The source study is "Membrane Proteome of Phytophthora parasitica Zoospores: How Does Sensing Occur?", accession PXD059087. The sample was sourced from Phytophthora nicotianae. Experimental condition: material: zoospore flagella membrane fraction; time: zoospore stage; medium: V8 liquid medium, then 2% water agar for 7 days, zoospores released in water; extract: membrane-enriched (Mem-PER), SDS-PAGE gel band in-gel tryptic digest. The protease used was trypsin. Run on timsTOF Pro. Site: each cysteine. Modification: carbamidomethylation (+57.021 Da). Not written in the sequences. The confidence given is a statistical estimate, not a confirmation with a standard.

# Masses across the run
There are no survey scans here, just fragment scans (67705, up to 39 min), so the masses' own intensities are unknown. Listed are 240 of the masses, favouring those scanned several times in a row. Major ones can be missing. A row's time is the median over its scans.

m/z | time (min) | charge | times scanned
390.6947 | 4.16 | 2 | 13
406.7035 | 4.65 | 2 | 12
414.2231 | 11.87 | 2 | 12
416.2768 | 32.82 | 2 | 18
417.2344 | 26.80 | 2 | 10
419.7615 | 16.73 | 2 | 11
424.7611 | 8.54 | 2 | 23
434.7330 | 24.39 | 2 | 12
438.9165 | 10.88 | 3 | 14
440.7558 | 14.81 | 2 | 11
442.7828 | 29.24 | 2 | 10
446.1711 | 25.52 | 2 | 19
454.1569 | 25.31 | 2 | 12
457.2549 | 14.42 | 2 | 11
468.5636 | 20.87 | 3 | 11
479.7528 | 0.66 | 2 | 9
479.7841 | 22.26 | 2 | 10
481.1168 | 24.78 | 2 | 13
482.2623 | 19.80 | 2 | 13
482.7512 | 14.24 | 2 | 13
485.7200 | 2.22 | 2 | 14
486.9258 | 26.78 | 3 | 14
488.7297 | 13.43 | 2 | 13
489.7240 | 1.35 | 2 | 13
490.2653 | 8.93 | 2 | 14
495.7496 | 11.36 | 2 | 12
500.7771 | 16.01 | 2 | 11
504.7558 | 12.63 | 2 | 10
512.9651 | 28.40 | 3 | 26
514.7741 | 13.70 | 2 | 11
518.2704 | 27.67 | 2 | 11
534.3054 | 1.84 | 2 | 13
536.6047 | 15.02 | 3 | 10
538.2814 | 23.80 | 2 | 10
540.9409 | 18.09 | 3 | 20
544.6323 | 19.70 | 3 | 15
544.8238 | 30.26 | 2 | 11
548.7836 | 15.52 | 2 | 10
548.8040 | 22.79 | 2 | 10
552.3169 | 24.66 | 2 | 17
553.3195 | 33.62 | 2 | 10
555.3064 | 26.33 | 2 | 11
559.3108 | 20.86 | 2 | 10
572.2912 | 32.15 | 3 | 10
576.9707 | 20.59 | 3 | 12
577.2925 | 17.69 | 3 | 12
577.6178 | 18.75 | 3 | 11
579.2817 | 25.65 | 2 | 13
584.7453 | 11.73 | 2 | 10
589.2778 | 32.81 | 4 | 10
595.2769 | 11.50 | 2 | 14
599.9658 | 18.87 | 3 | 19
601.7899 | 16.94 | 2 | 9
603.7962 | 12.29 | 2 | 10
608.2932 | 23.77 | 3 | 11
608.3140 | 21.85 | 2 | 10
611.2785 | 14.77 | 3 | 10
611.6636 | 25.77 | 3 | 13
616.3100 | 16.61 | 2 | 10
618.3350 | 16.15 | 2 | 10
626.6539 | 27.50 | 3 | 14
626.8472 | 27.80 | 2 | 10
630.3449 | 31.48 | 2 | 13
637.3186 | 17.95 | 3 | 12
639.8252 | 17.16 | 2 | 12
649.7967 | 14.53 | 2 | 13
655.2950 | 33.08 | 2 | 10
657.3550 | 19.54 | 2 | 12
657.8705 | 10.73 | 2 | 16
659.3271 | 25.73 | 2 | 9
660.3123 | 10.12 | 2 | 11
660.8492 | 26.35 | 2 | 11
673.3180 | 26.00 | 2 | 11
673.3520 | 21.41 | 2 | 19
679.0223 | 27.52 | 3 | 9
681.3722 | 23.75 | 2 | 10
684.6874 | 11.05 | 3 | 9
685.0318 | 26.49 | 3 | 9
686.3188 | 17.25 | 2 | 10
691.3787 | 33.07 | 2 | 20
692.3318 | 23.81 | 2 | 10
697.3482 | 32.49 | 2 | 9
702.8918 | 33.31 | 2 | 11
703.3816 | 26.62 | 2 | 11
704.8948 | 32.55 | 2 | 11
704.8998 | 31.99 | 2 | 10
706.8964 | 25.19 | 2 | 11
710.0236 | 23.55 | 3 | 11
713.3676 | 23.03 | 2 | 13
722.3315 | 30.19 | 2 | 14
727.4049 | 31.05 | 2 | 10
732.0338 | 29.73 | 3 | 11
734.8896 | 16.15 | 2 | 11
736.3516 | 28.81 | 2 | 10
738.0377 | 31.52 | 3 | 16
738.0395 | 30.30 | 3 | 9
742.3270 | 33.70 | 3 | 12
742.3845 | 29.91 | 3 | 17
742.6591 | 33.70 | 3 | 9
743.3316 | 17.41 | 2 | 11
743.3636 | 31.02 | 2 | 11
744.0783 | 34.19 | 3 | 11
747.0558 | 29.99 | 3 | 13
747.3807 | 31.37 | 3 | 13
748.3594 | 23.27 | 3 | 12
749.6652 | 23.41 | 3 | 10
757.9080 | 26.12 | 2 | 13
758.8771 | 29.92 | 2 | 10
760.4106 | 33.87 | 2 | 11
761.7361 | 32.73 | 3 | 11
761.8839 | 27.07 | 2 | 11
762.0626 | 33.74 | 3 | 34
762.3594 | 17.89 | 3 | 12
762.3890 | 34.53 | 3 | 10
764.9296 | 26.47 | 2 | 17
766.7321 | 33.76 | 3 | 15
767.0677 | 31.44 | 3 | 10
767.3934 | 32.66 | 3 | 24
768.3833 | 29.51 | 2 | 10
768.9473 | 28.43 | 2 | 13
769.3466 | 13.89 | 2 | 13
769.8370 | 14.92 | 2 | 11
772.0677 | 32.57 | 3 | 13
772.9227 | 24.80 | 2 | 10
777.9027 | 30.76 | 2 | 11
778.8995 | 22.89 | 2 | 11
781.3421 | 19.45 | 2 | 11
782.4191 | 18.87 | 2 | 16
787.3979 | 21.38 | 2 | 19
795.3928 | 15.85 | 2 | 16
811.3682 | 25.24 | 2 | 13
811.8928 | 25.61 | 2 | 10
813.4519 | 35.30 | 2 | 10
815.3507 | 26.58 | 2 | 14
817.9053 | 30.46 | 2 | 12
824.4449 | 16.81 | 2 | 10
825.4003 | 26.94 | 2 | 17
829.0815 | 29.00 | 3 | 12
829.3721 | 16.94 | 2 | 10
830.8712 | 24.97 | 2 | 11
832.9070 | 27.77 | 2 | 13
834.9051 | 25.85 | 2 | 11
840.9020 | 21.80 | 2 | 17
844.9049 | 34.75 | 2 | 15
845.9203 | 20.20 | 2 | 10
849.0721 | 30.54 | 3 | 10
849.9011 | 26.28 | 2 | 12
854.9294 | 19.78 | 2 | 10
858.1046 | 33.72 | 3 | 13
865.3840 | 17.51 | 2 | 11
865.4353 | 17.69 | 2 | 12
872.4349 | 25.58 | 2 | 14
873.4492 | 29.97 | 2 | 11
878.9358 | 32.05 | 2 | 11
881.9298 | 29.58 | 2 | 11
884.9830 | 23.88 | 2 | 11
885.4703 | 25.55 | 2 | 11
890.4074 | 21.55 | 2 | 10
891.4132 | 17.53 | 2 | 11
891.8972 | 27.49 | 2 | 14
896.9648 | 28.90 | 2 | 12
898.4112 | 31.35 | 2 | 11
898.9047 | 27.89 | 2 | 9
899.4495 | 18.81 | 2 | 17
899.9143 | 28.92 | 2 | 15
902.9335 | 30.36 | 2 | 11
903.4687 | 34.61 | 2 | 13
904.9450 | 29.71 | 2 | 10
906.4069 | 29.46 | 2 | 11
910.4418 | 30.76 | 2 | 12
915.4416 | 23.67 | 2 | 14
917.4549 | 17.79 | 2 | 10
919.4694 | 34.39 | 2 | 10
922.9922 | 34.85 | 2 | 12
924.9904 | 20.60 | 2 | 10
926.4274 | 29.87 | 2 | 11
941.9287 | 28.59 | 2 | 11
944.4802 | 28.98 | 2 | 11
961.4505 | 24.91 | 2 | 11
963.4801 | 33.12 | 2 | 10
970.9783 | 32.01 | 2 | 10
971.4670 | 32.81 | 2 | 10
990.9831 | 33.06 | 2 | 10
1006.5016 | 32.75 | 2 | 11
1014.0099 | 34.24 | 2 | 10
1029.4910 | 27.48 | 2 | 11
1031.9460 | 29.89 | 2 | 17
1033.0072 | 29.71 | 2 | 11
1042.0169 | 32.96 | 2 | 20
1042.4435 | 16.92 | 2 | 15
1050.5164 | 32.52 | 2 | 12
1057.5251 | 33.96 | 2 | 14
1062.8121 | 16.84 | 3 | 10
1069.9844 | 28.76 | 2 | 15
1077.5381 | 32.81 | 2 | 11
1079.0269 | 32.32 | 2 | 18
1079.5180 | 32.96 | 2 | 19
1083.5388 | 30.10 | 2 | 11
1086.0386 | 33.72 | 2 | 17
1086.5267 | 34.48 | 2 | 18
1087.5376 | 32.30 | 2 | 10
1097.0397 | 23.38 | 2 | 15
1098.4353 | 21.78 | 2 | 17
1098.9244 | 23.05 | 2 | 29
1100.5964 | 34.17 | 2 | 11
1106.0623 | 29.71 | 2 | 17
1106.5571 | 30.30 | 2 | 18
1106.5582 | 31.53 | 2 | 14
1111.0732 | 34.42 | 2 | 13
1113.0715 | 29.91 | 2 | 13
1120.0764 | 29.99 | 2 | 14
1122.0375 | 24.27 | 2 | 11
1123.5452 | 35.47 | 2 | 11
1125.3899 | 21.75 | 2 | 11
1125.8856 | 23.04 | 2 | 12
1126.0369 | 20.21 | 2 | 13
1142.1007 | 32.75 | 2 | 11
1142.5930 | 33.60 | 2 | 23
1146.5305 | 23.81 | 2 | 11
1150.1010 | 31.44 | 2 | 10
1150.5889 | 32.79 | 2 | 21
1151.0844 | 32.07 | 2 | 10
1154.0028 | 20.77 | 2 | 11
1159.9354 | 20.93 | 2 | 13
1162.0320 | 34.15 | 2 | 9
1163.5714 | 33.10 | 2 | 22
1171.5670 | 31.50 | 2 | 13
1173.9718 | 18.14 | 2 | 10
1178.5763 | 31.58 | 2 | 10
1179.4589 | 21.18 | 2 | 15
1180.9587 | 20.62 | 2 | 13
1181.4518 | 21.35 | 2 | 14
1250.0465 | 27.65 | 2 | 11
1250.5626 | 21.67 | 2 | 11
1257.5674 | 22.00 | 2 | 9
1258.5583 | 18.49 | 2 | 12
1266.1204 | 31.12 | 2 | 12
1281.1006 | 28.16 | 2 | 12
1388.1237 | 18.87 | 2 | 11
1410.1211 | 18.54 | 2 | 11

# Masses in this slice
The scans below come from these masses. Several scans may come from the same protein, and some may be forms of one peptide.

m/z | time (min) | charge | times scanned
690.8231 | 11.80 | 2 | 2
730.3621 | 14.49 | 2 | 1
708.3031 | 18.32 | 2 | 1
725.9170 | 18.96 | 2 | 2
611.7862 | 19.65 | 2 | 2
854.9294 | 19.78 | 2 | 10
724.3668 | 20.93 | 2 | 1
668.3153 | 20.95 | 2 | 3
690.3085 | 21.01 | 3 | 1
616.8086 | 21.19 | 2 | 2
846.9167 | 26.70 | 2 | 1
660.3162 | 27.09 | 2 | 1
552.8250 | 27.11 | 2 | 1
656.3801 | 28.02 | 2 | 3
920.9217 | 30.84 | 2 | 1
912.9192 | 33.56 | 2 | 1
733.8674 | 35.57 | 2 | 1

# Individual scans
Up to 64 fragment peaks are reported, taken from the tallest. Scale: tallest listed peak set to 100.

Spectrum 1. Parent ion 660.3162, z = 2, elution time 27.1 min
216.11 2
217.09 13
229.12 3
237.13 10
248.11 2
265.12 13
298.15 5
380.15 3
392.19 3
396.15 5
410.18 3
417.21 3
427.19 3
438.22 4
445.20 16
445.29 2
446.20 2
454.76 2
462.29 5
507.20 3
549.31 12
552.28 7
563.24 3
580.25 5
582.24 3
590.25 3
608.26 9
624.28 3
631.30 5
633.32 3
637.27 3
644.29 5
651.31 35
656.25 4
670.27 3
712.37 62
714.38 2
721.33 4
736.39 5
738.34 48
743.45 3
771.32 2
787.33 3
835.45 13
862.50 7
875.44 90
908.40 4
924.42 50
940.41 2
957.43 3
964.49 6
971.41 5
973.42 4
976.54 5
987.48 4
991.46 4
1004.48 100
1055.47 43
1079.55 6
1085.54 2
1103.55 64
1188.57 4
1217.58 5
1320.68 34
Peak annotations: 549.31 (y5); 712.37 (y6); 875.44 (y7); 438.22 (y7^2); 1004.48 (y8); 1103.55 (y9); 552.28 (y9^2); 217.09 (b2); 608.26 (b5); 771.32 (b6); 1085.54 (y9-H2O); 427.19 (b4-H2O); 590.25 (b5-H2O); 651.31 (parent-H2O^2); 229.12 (internal EV)
ID: SEVEYYSMLAK
Assignment confidence: 99%
Source protein: 60S ribosomal protein L30 (L914_18857, W2FTT6)
Likely co-fragmented peptide: TYMWSPYTDR, 2+, precursor 660.29. Ions: 582.24 (b4); 738.34 (y6); 924.42 (y7); 1055.47 (y8)

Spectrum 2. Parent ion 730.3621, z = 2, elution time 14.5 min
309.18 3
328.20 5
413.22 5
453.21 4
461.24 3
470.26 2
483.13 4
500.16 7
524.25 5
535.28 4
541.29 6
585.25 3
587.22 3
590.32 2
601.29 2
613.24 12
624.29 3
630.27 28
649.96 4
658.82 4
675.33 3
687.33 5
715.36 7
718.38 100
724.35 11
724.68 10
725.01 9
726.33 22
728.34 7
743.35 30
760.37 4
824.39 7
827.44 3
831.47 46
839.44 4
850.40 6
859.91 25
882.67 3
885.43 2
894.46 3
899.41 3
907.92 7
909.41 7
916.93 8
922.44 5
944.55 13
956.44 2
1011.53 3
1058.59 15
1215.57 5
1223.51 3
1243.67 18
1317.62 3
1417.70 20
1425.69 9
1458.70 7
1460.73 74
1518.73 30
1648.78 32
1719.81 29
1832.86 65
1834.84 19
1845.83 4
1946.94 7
Peak annotations: none
ID: no peptide assigned
A peptide near this m/z would explain some peaks: GCGQNIIPSSTGAAK, 2+, precursor 730.86. Ions: 630.27 (b6); 718.38 (y8); 743.35 (b7); 1058.59 (y11); 1243.67 (y13)

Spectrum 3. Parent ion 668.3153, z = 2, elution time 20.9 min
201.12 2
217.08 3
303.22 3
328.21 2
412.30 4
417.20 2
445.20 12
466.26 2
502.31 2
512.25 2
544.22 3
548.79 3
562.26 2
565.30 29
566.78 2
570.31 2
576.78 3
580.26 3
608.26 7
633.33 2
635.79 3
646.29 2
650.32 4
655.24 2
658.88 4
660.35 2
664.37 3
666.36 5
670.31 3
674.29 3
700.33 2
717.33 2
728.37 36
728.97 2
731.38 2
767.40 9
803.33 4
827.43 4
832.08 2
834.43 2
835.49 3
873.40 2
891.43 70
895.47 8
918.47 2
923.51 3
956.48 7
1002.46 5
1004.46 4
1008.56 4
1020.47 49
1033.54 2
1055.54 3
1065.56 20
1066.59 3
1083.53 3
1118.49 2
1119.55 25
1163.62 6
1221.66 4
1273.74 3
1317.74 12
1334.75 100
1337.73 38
Against scan 1, the neutral mass is about 16.00 Da heavier. The peaks in common include scan 1's b2 and b5. Shifted by that mass: that scan's y5 to 565.30, y6 to 728.37, y7 to 891.43, y8 to 1020.47, y9 to 1119.55.
Peak annotations: 565.30 (y5); 728.37 (y6); 891.43 (y7); 1020.47 (y8); 1119.55 (y9); 217.08 (b2); 445.20 (b4); 608.26 (b5); 1118.49 (b9); 201.12 (y2-NH3); 664.37 (y6-CH4SO); 827.43 (y7-CH4SO); 956.48 (y8-CH4SO); 1002.46 (y8-H2O); 417.20 (a4); 580.26 (a5)
ID: SEVEYYSM(ox)LAK
Assignment confidence: 99%
Source protein: 60S ribosomal protein L30 (L914_18857, W2FTT6)

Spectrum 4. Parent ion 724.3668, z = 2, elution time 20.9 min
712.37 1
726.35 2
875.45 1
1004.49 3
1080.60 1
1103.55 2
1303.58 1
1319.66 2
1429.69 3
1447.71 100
Relative to scan 1, this peptide measures about 128.10 Da heavier. Shared peaks include that scan's y6, y7, y8 and y9.
Peak annotations: 712.37 (y6); 875.45 (y7); 1004.49 (y8); 1103.55 (y9); 1447.71 (parent)
ID: KSEVEYYSMLAK
Assignment confidence: 90%
Source protein: 60S ribosomal protein L30 (L914_18857, W2FTT6)

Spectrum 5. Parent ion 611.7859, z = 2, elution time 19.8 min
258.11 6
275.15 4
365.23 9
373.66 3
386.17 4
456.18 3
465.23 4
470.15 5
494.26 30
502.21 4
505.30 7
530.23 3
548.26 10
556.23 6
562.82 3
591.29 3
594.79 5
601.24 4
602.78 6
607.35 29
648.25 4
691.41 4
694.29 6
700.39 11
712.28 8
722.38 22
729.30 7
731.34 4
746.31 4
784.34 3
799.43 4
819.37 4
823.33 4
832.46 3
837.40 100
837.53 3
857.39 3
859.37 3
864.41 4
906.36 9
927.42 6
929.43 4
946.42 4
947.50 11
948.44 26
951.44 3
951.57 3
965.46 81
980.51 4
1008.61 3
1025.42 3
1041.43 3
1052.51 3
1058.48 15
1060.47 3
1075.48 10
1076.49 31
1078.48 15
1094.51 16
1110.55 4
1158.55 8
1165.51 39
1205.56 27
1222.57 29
Peak annotations: 494.26 (y4); 607.35 (y5); 722.38 (y6); 837.40 (y7); 965.46 (y8); 1094.51 (y9); 258.11 (b3); 386.17 (b4); 948.44 (y8-NH3); 1076.49 (y9-H2O); 712.28 (b7-NH3); 602.78 (parent-H2O^2); 1222.57 (parent)
ID: GAEQDDLEAFK
Assignment confidence: 99%
Source protein: Hcp beta-lactamase protein (AM587_10014595, W2MII0)

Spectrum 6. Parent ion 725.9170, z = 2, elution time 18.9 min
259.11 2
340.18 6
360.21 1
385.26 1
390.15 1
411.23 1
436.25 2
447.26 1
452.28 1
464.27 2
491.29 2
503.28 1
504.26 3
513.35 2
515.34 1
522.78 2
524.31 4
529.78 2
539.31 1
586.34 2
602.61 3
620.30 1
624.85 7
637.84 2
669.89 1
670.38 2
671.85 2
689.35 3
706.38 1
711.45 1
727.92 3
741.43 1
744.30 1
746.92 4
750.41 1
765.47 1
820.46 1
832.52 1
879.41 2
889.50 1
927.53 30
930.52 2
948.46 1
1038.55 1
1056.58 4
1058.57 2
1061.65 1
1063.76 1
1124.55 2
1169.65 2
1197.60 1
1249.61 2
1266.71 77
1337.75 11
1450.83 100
Peak annotations: 385.26 (y3); 513.35 (y4); 927.53 (y8); 464.27 (y8^2); 1056.58 (y9); 1169.65 (y10); 1266.71 (y11); 1337.75 (y12); 524.31 (b5); 1038.55 (y9-H2O); 624.85 (y11-H2O^2); 1450.83 (parent); 411.23 (internal APLE)
ID: LAPLEPDTTKPLR
Assignment confidence: 99%
Source protein: NhaC Na:H antiporter (NhaC) family protein (AM587_10016714, A0A0W8C123)

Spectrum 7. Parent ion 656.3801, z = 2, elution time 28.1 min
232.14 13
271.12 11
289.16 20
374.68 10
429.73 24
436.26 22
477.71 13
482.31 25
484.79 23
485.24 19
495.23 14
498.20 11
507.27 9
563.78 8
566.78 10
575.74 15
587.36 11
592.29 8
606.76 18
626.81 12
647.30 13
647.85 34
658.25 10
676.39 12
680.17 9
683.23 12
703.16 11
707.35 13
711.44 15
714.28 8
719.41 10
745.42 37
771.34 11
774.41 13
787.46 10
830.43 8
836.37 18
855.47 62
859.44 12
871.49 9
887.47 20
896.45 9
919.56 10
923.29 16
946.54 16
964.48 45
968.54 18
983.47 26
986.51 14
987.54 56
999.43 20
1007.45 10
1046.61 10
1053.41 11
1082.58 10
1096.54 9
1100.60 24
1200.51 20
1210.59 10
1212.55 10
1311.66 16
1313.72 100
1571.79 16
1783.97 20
Peak annotations: 482.31 (y4); 855.47 (y8); 986.51 (y9); 830.43 (b8); 485.24 (y9-NH3^2); 1082.58 (y10-NH3)
ID: LVIMASNTPPLR
Assignment confidence: 90%
Source protein: 60S ribosomal protein L30 (L914_18857, W2FTT6)

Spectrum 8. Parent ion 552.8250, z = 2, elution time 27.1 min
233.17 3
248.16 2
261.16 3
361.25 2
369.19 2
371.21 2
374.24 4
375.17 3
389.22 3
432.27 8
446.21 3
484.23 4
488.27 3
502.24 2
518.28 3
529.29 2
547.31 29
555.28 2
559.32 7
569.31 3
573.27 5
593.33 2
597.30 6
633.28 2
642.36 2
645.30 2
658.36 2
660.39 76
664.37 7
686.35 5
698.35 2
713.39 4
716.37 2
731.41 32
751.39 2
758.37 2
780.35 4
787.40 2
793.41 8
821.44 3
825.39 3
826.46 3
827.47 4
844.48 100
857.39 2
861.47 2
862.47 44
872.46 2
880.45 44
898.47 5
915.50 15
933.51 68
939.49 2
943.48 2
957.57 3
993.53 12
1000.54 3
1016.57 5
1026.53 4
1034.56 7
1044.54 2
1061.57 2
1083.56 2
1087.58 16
Peak annotations: 389.22 (y4); 559.32 (y6); 731.41 (y8); 957.57 (y10); 261.16 (b2); 374.24 (b3); 844.48 (b8); 371.21 (y4-H2O); 642.36 (y7-H2O); 713.39 (y8-H2O); 826.46 (y9-H2O); 827.47 (b8-NH3); 233.17 (a2)
ID: FLLATGIQGGK
Assignment confidence: 99%
Source protein: Microsomal glutathione S-transferase 1 (AM588_10004611, A0A0W8DD48)

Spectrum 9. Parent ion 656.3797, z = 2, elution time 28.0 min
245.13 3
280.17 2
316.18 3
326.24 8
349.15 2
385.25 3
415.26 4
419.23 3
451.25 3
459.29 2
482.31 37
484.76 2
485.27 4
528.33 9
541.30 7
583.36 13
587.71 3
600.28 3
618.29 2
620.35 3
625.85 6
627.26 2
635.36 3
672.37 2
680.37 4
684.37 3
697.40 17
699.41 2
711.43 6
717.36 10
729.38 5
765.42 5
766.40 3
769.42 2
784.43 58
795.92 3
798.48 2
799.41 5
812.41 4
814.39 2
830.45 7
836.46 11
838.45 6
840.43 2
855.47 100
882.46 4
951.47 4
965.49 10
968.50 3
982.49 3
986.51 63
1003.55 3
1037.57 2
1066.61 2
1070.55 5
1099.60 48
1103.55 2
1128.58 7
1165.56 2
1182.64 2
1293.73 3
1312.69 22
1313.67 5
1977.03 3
Same precursor as scan 7 and at about the same time. Recurring here: scan 7's b8, y4, y8 and y9.
Peak annotations: 385.25 (y3); 482.31 (y4); 583.36 (y5); 697.40 (y6); 784.43 (y7); 855.47 (y8); 986.51 (y9); 1099.60 (y10); 326.24 (b3); 528.33 (b5); 830.45 (b8); 680.37 (y6-NH3); 838.45 (y8-NH3); 419.23 (y8-H2O^2); 968.50 (y9-H2O); 484.76 (y9-H2O^2); 541.30 (y10-H2O^2); 245.13 (internal IM)
ID: LVIMASNTPPLR
Assignment confidence: 99%
Source protein: 60S ribosomal protein L30 (L914_18857, W2FTT6)

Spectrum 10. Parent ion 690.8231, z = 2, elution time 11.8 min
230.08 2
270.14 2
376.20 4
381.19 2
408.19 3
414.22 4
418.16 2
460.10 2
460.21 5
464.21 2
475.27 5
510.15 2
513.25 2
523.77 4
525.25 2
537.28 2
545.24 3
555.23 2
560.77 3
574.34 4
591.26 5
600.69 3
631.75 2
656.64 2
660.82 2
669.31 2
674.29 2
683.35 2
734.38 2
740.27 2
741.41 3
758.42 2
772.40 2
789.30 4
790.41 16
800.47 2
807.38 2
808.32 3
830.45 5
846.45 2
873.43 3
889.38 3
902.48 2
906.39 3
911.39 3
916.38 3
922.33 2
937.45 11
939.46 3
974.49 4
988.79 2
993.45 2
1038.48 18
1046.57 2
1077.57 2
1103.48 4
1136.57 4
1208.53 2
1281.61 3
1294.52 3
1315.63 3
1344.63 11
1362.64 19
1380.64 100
Peak annotations: 376.20 (y3); 475.27 (y4); 574.34 (y5); 790.41 (y7); 937.45 (y8); 1038.48 (y9); 591.26 (b5); 906.39 (b8); 772.40 (y7-H2O); 460.21 (y8-H2O^2); 974.49 (y9-CH4SO); 560.77 (y10-NH3^2); 674.29 (b6-H2O); 789.30 (b7-H2O); 889.38 (b8-NH3)
ID: ENVTM(ox)TDVVSNR
Assignment confidence: 99%
Source protein: Uncharacterized protein (AM587_10013750, A0A0W8CSU8)

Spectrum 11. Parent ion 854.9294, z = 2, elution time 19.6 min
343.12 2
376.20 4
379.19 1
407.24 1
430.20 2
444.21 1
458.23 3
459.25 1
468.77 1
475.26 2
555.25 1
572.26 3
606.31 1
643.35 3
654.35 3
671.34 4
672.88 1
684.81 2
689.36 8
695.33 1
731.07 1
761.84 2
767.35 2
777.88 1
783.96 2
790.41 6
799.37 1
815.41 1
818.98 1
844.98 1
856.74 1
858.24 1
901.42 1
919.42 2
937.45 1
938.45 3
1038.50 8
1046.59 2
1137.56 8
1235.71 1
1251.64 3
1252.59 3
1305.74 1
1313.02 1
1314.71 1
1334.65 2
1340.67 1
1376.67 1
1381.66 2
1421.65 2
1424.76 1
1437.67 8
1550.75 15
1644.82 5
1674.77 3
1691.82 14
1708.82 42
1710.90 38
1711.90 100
Against scan 10, this peptide measures about 328.21 Da heavier. The peaks in common include that scan's y3, y4, y7, y8 and y9.
Peak annotations: 376.20 (y3); 475.26 (y4); 689.36 (y6); 790.41 (y7); 937.45 (y8); 1038.50 (y9); 1137.56 (y10); 1437.67 (y13); 1550.75 (y14); 458.23 (b5); 572.26 (b6); 671.34 (b7); 919.42 (b9); 767.35 (y14-NH3^2); 555.25 (b6-NH3); 901.42 (b9-H2O); 643.35 (a7); 1708.82 (parent); 444.21 (internal ENVT)
ID: SALGENVTM(ox)TDVVSNR
Assignment confidence: 90%
Source protein: Uncharacterized protein (AM587_10013750, A0A0W8CSU8)

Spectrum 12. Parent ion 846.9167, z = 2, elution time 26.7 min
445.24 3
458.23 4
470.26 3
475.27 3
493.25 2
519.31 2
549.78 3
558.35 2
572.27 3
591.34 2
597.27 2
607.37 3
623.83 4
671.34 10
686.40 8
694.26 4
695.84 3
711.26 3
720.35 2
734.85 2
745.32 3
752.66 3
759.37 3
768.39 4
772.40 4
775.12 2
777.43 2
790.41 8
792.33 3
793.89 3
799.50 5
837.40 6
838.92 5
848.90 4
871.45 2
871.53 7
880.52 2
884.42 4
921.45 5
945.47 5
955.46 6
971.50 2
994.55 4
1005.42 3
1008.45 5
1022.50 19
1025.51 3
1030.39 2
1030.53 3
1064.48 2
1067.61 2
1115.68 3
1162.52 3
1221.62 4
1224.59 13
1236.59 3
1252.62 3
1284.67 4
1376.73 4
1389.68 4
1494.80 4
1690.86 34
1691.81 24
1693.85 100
Relative to scan 11, the neutral mass is about 16.03 Da lighter. The peaks in common include scan 11's b5, b6, b7, y4 and y7.
Peak annotations: 475.27 (y4); 790.41 (y7); 921.45 (y8); 1022.50 (y9); 458.23 (b5); 572.27 (b6); 671.34 (b7); 772.40 (y7-H2O); 759.37 (y14-NH3^2)
ID: SALGENVTMTDVVSNR
Assignment confidence: 90%
Source protein: Uncharacterized protein (AM587_10013750, A0A0W8CSU8)

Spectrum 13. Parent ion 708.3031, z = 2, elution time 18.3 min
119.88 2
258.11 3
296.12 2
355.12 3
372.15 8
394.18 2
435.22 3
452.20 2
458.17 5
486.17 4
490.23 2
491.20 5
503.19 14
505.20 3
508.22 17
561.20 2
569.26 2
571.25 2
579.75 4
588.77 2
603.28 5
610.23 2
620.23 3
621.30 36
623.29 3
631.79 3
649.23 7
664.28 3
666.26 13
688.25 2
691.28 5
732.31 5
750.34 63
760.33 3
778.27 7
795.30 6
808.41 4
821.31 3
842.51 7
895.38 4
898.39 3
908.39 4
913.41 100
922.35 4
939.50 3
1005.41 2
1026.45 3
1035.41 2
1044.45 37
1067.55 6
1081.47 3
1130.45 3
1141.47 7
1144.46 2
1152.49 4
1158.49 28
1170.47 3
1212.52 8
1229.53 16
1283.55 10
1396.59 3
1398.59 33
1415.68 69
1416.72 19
Peak annotations: 394.18 (y3); 508.22 (y4); 621.30 (y5); 750.34 (y6); 913.41 (y7); 1044.45 (y8); 1158.49 (y9); 579.75 (y9^2); 1229.53 (y10); 258.11 (b3); 372.15 (b4); 503.19 (b5); 666.26 (b6); 795.30 (b7); 908.39 (b8); 491.20 (y4-NH3); 1026.45 (y8-H2O); 1141.47 (y9-NH3); 1212.52 (y10-NH3); 1283.55 (y11-NH3); 355.12 (b4-NH3); 486.17 (b5-NH3); 649.23 (b6-NH3); 778.27 (b7-NH3); 1005.41 (b9-NH3)
ID: DAANMYELNCSK
Assignment confidence: 99%
Source protein: Hcp beta-lactamase protein (AM587_10014595, W2MII0)

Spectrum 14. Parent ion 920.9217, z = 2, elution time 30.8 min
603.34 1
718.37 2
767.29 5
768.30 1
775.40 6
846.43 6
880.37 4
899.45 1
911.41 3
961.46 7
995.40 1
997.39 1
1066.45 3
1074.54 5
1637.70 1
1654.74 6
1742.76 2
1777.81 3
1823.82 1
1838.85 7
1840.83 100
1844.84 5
Peak annotations: 603.34 (y5); 718.37 (y6); 775.40 (y7); 846.43 (y8); 961.46 (y9); 1074.54 (y10); 1654.74 (y14); 767.29 (b6); 880.37 (b7); 995.40 (b8); 1066.45 (b9); 1637.70 (y14-NH3); 1840.83 (parent)
ID: VSCM(ox)CILDAGDSDILR
Assignment confidence: 90%
Source protein: 60S ribosomal protein L30 (L914_18857, W2FTT6)

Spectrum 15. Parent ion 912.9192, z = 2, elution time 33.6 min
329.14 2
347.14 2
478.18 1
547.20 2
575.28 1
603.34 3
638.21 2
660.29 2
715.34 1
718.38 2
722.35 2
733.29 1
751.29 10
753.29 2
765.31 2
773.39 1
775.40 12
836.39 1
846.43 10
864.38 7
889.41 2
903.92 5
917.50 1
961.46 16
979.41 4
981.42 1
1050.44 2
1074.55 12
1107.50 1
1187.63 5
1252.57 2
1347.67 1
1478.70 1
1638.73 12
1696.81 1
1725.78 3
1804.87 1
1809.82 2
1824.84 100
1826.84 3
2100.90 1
Relative to scan 14, the neutral mass is about 16.00 Da lighter. The peaks in common include that scan's y5, y6, y7, y8, y9 and y10. Shifted by that mass: scan 14's b6 to 751.29, b7 to 864.38, b8 to 979.41, b9 to 1050.44, y14 to 1638.73.
Peak annotations: 603.34 (y5); 718.38 (y6); 775.40 (y7); 846.43 (y8); 961.46 (y9); 1074.55 (y10); 1187.63 (y11); 1347.67 (y12); 1478.70 (y13); 1638.73 (y14); 1725.78 (y15); 347.14 (b3); 478.18 (b4); 638.21 (b5); 751.29 (b6); 864.38 (b7); 979.41 (b8); 1050.44 (b9); 733.29 (b6-H2O); 903.92 (parent-H2O^2); 1824.84 (parent)
ID: VSCMCILDAGDSDILR
Assignment confidence: 99%
Source protein: 60S ribosomal protein L30 (L914_18857, W2FTT6)

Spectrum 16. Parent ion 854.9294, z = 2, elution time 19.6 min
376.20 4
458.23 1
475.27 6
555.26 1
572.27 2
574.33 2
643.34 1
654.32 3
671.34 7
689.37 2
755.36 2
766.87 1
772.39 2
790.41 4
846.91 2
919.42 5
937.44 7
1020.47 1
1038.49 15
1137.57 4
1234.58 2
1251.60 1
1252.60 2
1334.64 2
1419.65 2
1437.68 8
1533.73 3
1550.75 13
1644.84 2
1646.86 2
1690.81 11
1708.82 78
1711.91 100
Same precursor as scan 11 and at about the same time. Recurring here: scan 11's y4, y6, y7, y8, y9, y10, y13 and y14.
Peak annotations: 376.20 (y3); 475.27 (y4); 574.33 (y5); 689.37 (y6); 790.41 (y7); 937.44 (y8); 1038.49 (y9); 1137.57 (y10); 1251.60 (y11); 1437.68 (y13); 1550.75 (y14); 458.23 (b5); 572.27 (b6); 671.34 (b7); 772.39 (b8); 919.42 (b9); 1020.47 (b10); 1234.58 (b12); 1419.65 (y13-H2O); 1533.73 (y14-NH3); 766.87 (y14-H2O^2); 654.32 (b7-NH3); 755.36 (b8-NH3); 643.34 (a7); 1708.82 (parent)
ID: SALGENVTM(ox)TDVVSNR
Assignment confidence: 90%
Source protein: Uncharacterized protein (AM587_10013750, A0A0W8CSU8)

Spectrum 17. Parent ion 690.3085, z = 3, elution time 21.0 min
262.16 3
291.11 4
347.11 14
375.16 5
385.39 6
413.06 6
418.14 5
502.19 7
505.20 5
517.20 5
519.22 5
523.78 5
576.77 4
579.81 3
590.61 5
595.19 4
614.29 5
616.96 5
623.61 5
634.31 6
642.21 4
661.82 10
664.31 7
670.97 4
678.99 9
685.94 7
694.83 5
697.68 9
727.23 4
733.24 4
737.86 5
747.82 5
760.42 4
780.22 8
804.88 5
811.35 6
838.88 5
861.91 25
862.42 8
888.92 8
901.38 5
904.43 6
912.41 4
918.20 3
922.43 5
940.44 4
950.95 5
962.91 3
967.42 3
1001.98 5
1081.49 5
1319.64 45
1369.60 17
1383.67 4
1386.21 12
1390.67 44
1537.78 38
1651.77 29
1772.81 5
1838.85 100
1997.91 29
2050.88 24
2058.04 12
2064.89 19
Peak annotations: none
ID: not identified

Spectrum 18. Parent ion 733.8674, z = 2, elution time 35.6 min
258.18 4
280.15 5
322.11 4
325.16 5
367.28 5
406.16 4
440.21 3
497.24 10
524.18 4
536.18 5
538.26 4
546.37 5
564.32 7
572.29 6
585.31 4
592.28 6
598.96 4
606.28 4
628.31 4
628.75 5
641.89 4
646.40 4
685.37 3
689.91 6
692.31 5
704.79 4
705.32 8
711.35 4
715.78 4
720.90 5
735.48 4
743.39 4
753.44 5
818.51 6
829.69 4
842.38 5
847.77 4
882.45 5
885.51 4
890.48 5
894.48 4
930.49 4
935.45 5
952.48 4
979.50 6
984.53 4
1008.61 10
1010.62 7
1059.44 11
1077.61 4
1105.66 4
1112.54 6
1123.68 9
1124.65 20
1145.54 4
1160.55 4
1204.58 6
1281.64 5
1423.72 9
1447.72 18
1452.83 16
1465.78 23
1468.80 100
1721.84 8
Peak annotations: none
ID: none found

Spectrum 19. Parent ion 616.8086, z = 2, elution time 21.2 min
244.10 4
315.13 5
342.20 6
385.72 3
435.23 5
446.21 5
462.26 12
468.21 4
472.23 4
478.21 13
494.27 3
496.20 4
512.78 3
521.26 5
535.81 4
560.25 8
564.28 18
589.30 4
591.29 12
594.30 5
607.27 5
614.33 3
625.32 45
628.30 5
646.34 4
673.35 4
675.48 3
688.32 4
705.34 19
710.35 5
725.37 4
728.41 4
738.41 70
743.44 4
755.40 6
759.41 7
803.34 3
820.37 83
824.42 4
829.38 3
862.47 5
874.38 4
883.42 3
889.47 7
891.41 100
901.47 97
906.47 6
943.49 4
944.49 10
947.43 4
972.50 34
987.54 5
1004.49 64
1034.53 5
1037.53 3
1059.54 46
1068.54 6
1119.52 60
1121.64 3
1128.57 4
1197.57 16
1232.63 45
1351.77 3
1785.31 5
Peak annotations: 478.21 (y4); 591.29 (y5); 705.34 (y6); 820.37 (y7); 891.41 (y8); 446.21 (y8^2); 1004.49 (y9); 1119.52 (y10); 560.25 (y10^2); 342.20 (b3); 755.40 (b7); 688.32 (y6-NH3); 803.34 (y7-NH3); 874.38 (y8-NH3)
ID: IDLADNIDSEK
Assignment confidence: 99%
Source protein: Uncharacterized protein (L914_15056, W2MR06)

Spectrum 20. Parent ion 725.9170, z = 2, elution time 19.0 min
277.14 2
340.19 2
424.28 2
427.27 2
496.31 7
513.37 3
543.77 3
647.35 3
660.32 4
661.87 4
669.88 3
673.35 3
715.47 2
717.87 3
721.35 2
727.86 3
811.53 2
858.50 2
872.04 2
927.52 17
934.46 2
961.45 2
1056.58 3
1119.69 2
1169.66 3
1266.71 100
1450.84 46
Peak annotations: 927.52 (y8); 1056.58 (y9); 1169.66 (y10); 1266.71 (y11)
ID: LAPLEPDTTKPLR
Assignment confidence: 25%
Source protein: NhaC Na:H antiporter (NhaC) family protein (AM587_10016714, A0A0W8C123), if the peptide is right

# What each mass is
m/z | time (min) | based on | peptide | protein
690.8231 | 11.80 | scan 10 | ENVTM(ox)TDVVSNR | Uncharacterized protein (A0A0W8CSU8)
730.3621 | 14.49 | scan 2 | not assigned | -
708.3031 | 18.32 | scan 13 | DAANMYELNCSK | Hcp beta-lactamase protein (W2MII0)
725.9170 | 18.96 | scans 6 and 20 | LAPLEPDTTKPLR | NhaC Na:H antiporter (NhaC) family protein (A0A0W8C123)
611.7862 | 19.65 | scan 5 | GAEQDDLEAFK | Hcp beta-lactamase protein (W2MII0)
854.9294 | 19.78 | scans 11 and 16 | SALGENVTM(ox)TDVVSNR | Uncharacterized protein (A0A0W8CSU8)
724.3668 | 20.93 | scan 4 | KSEVEYYSMLAK | 60S ribosomal protein L30 (W2FTT6)
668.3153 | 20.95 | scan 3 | SEVEYYSM(ox)LAK | 60S ribosomal protein L30 (W2FTT6)
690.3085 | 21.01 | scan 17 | not assigned | -
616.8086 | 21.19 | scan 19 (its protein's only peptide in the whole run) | IDLADNIDSEK | Uncharacterized protein (W2MR06) (rests on one peptide)
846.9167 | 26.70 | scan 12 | SALGENVTMTDVVSNR | Uncharacterized protein (A0A0W8CSU8)
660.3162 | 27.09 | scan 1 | SEVEYYSMLAK | 60S ribosomal protein L30 (W2FTT6)
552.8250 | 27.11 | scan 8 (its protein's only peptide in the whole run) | FLLATGIQGGK | Microsomal glutathione S-transferase 1 (A0A0W8DD48) (rests on one peptide)
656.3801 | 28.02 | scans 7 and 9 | LVIMASNTPPLR | 60S ribosomal protein L30 (W2FTT6)
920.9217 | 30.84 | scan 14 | VSCM(ox)CILDAGDSDILR | 60S ribosomal protein L30 (W2FTT6)
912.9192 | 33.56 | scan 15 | VSCMCILDAGDSDILR | 60S ribosomal protein L30 (W2FTT6)
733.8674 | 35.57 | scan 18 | not assigned | -

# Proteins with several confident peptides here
- Scans 1, 3, 4, 7, 9, 14 and 15: 4 peptides of 60S ribosomal protein L30 (L914_18857, W2FTT6). These scans cover residues 45-68 and 91-106 of its 112 residues.
- Scans 5 and 13: 2 peptides of Hcp beta-lactamase protein (AM587_10014595, W2MII0). These scans cover residues 56-67 and 86-96 of its 229 residues.
- Scans 10, 11, 12 and 16: 2 peptides of Uncharacterized protein (AM587_10013750, A0A0W8CSU8). These scans cover residues 101-116 of its 484 residues.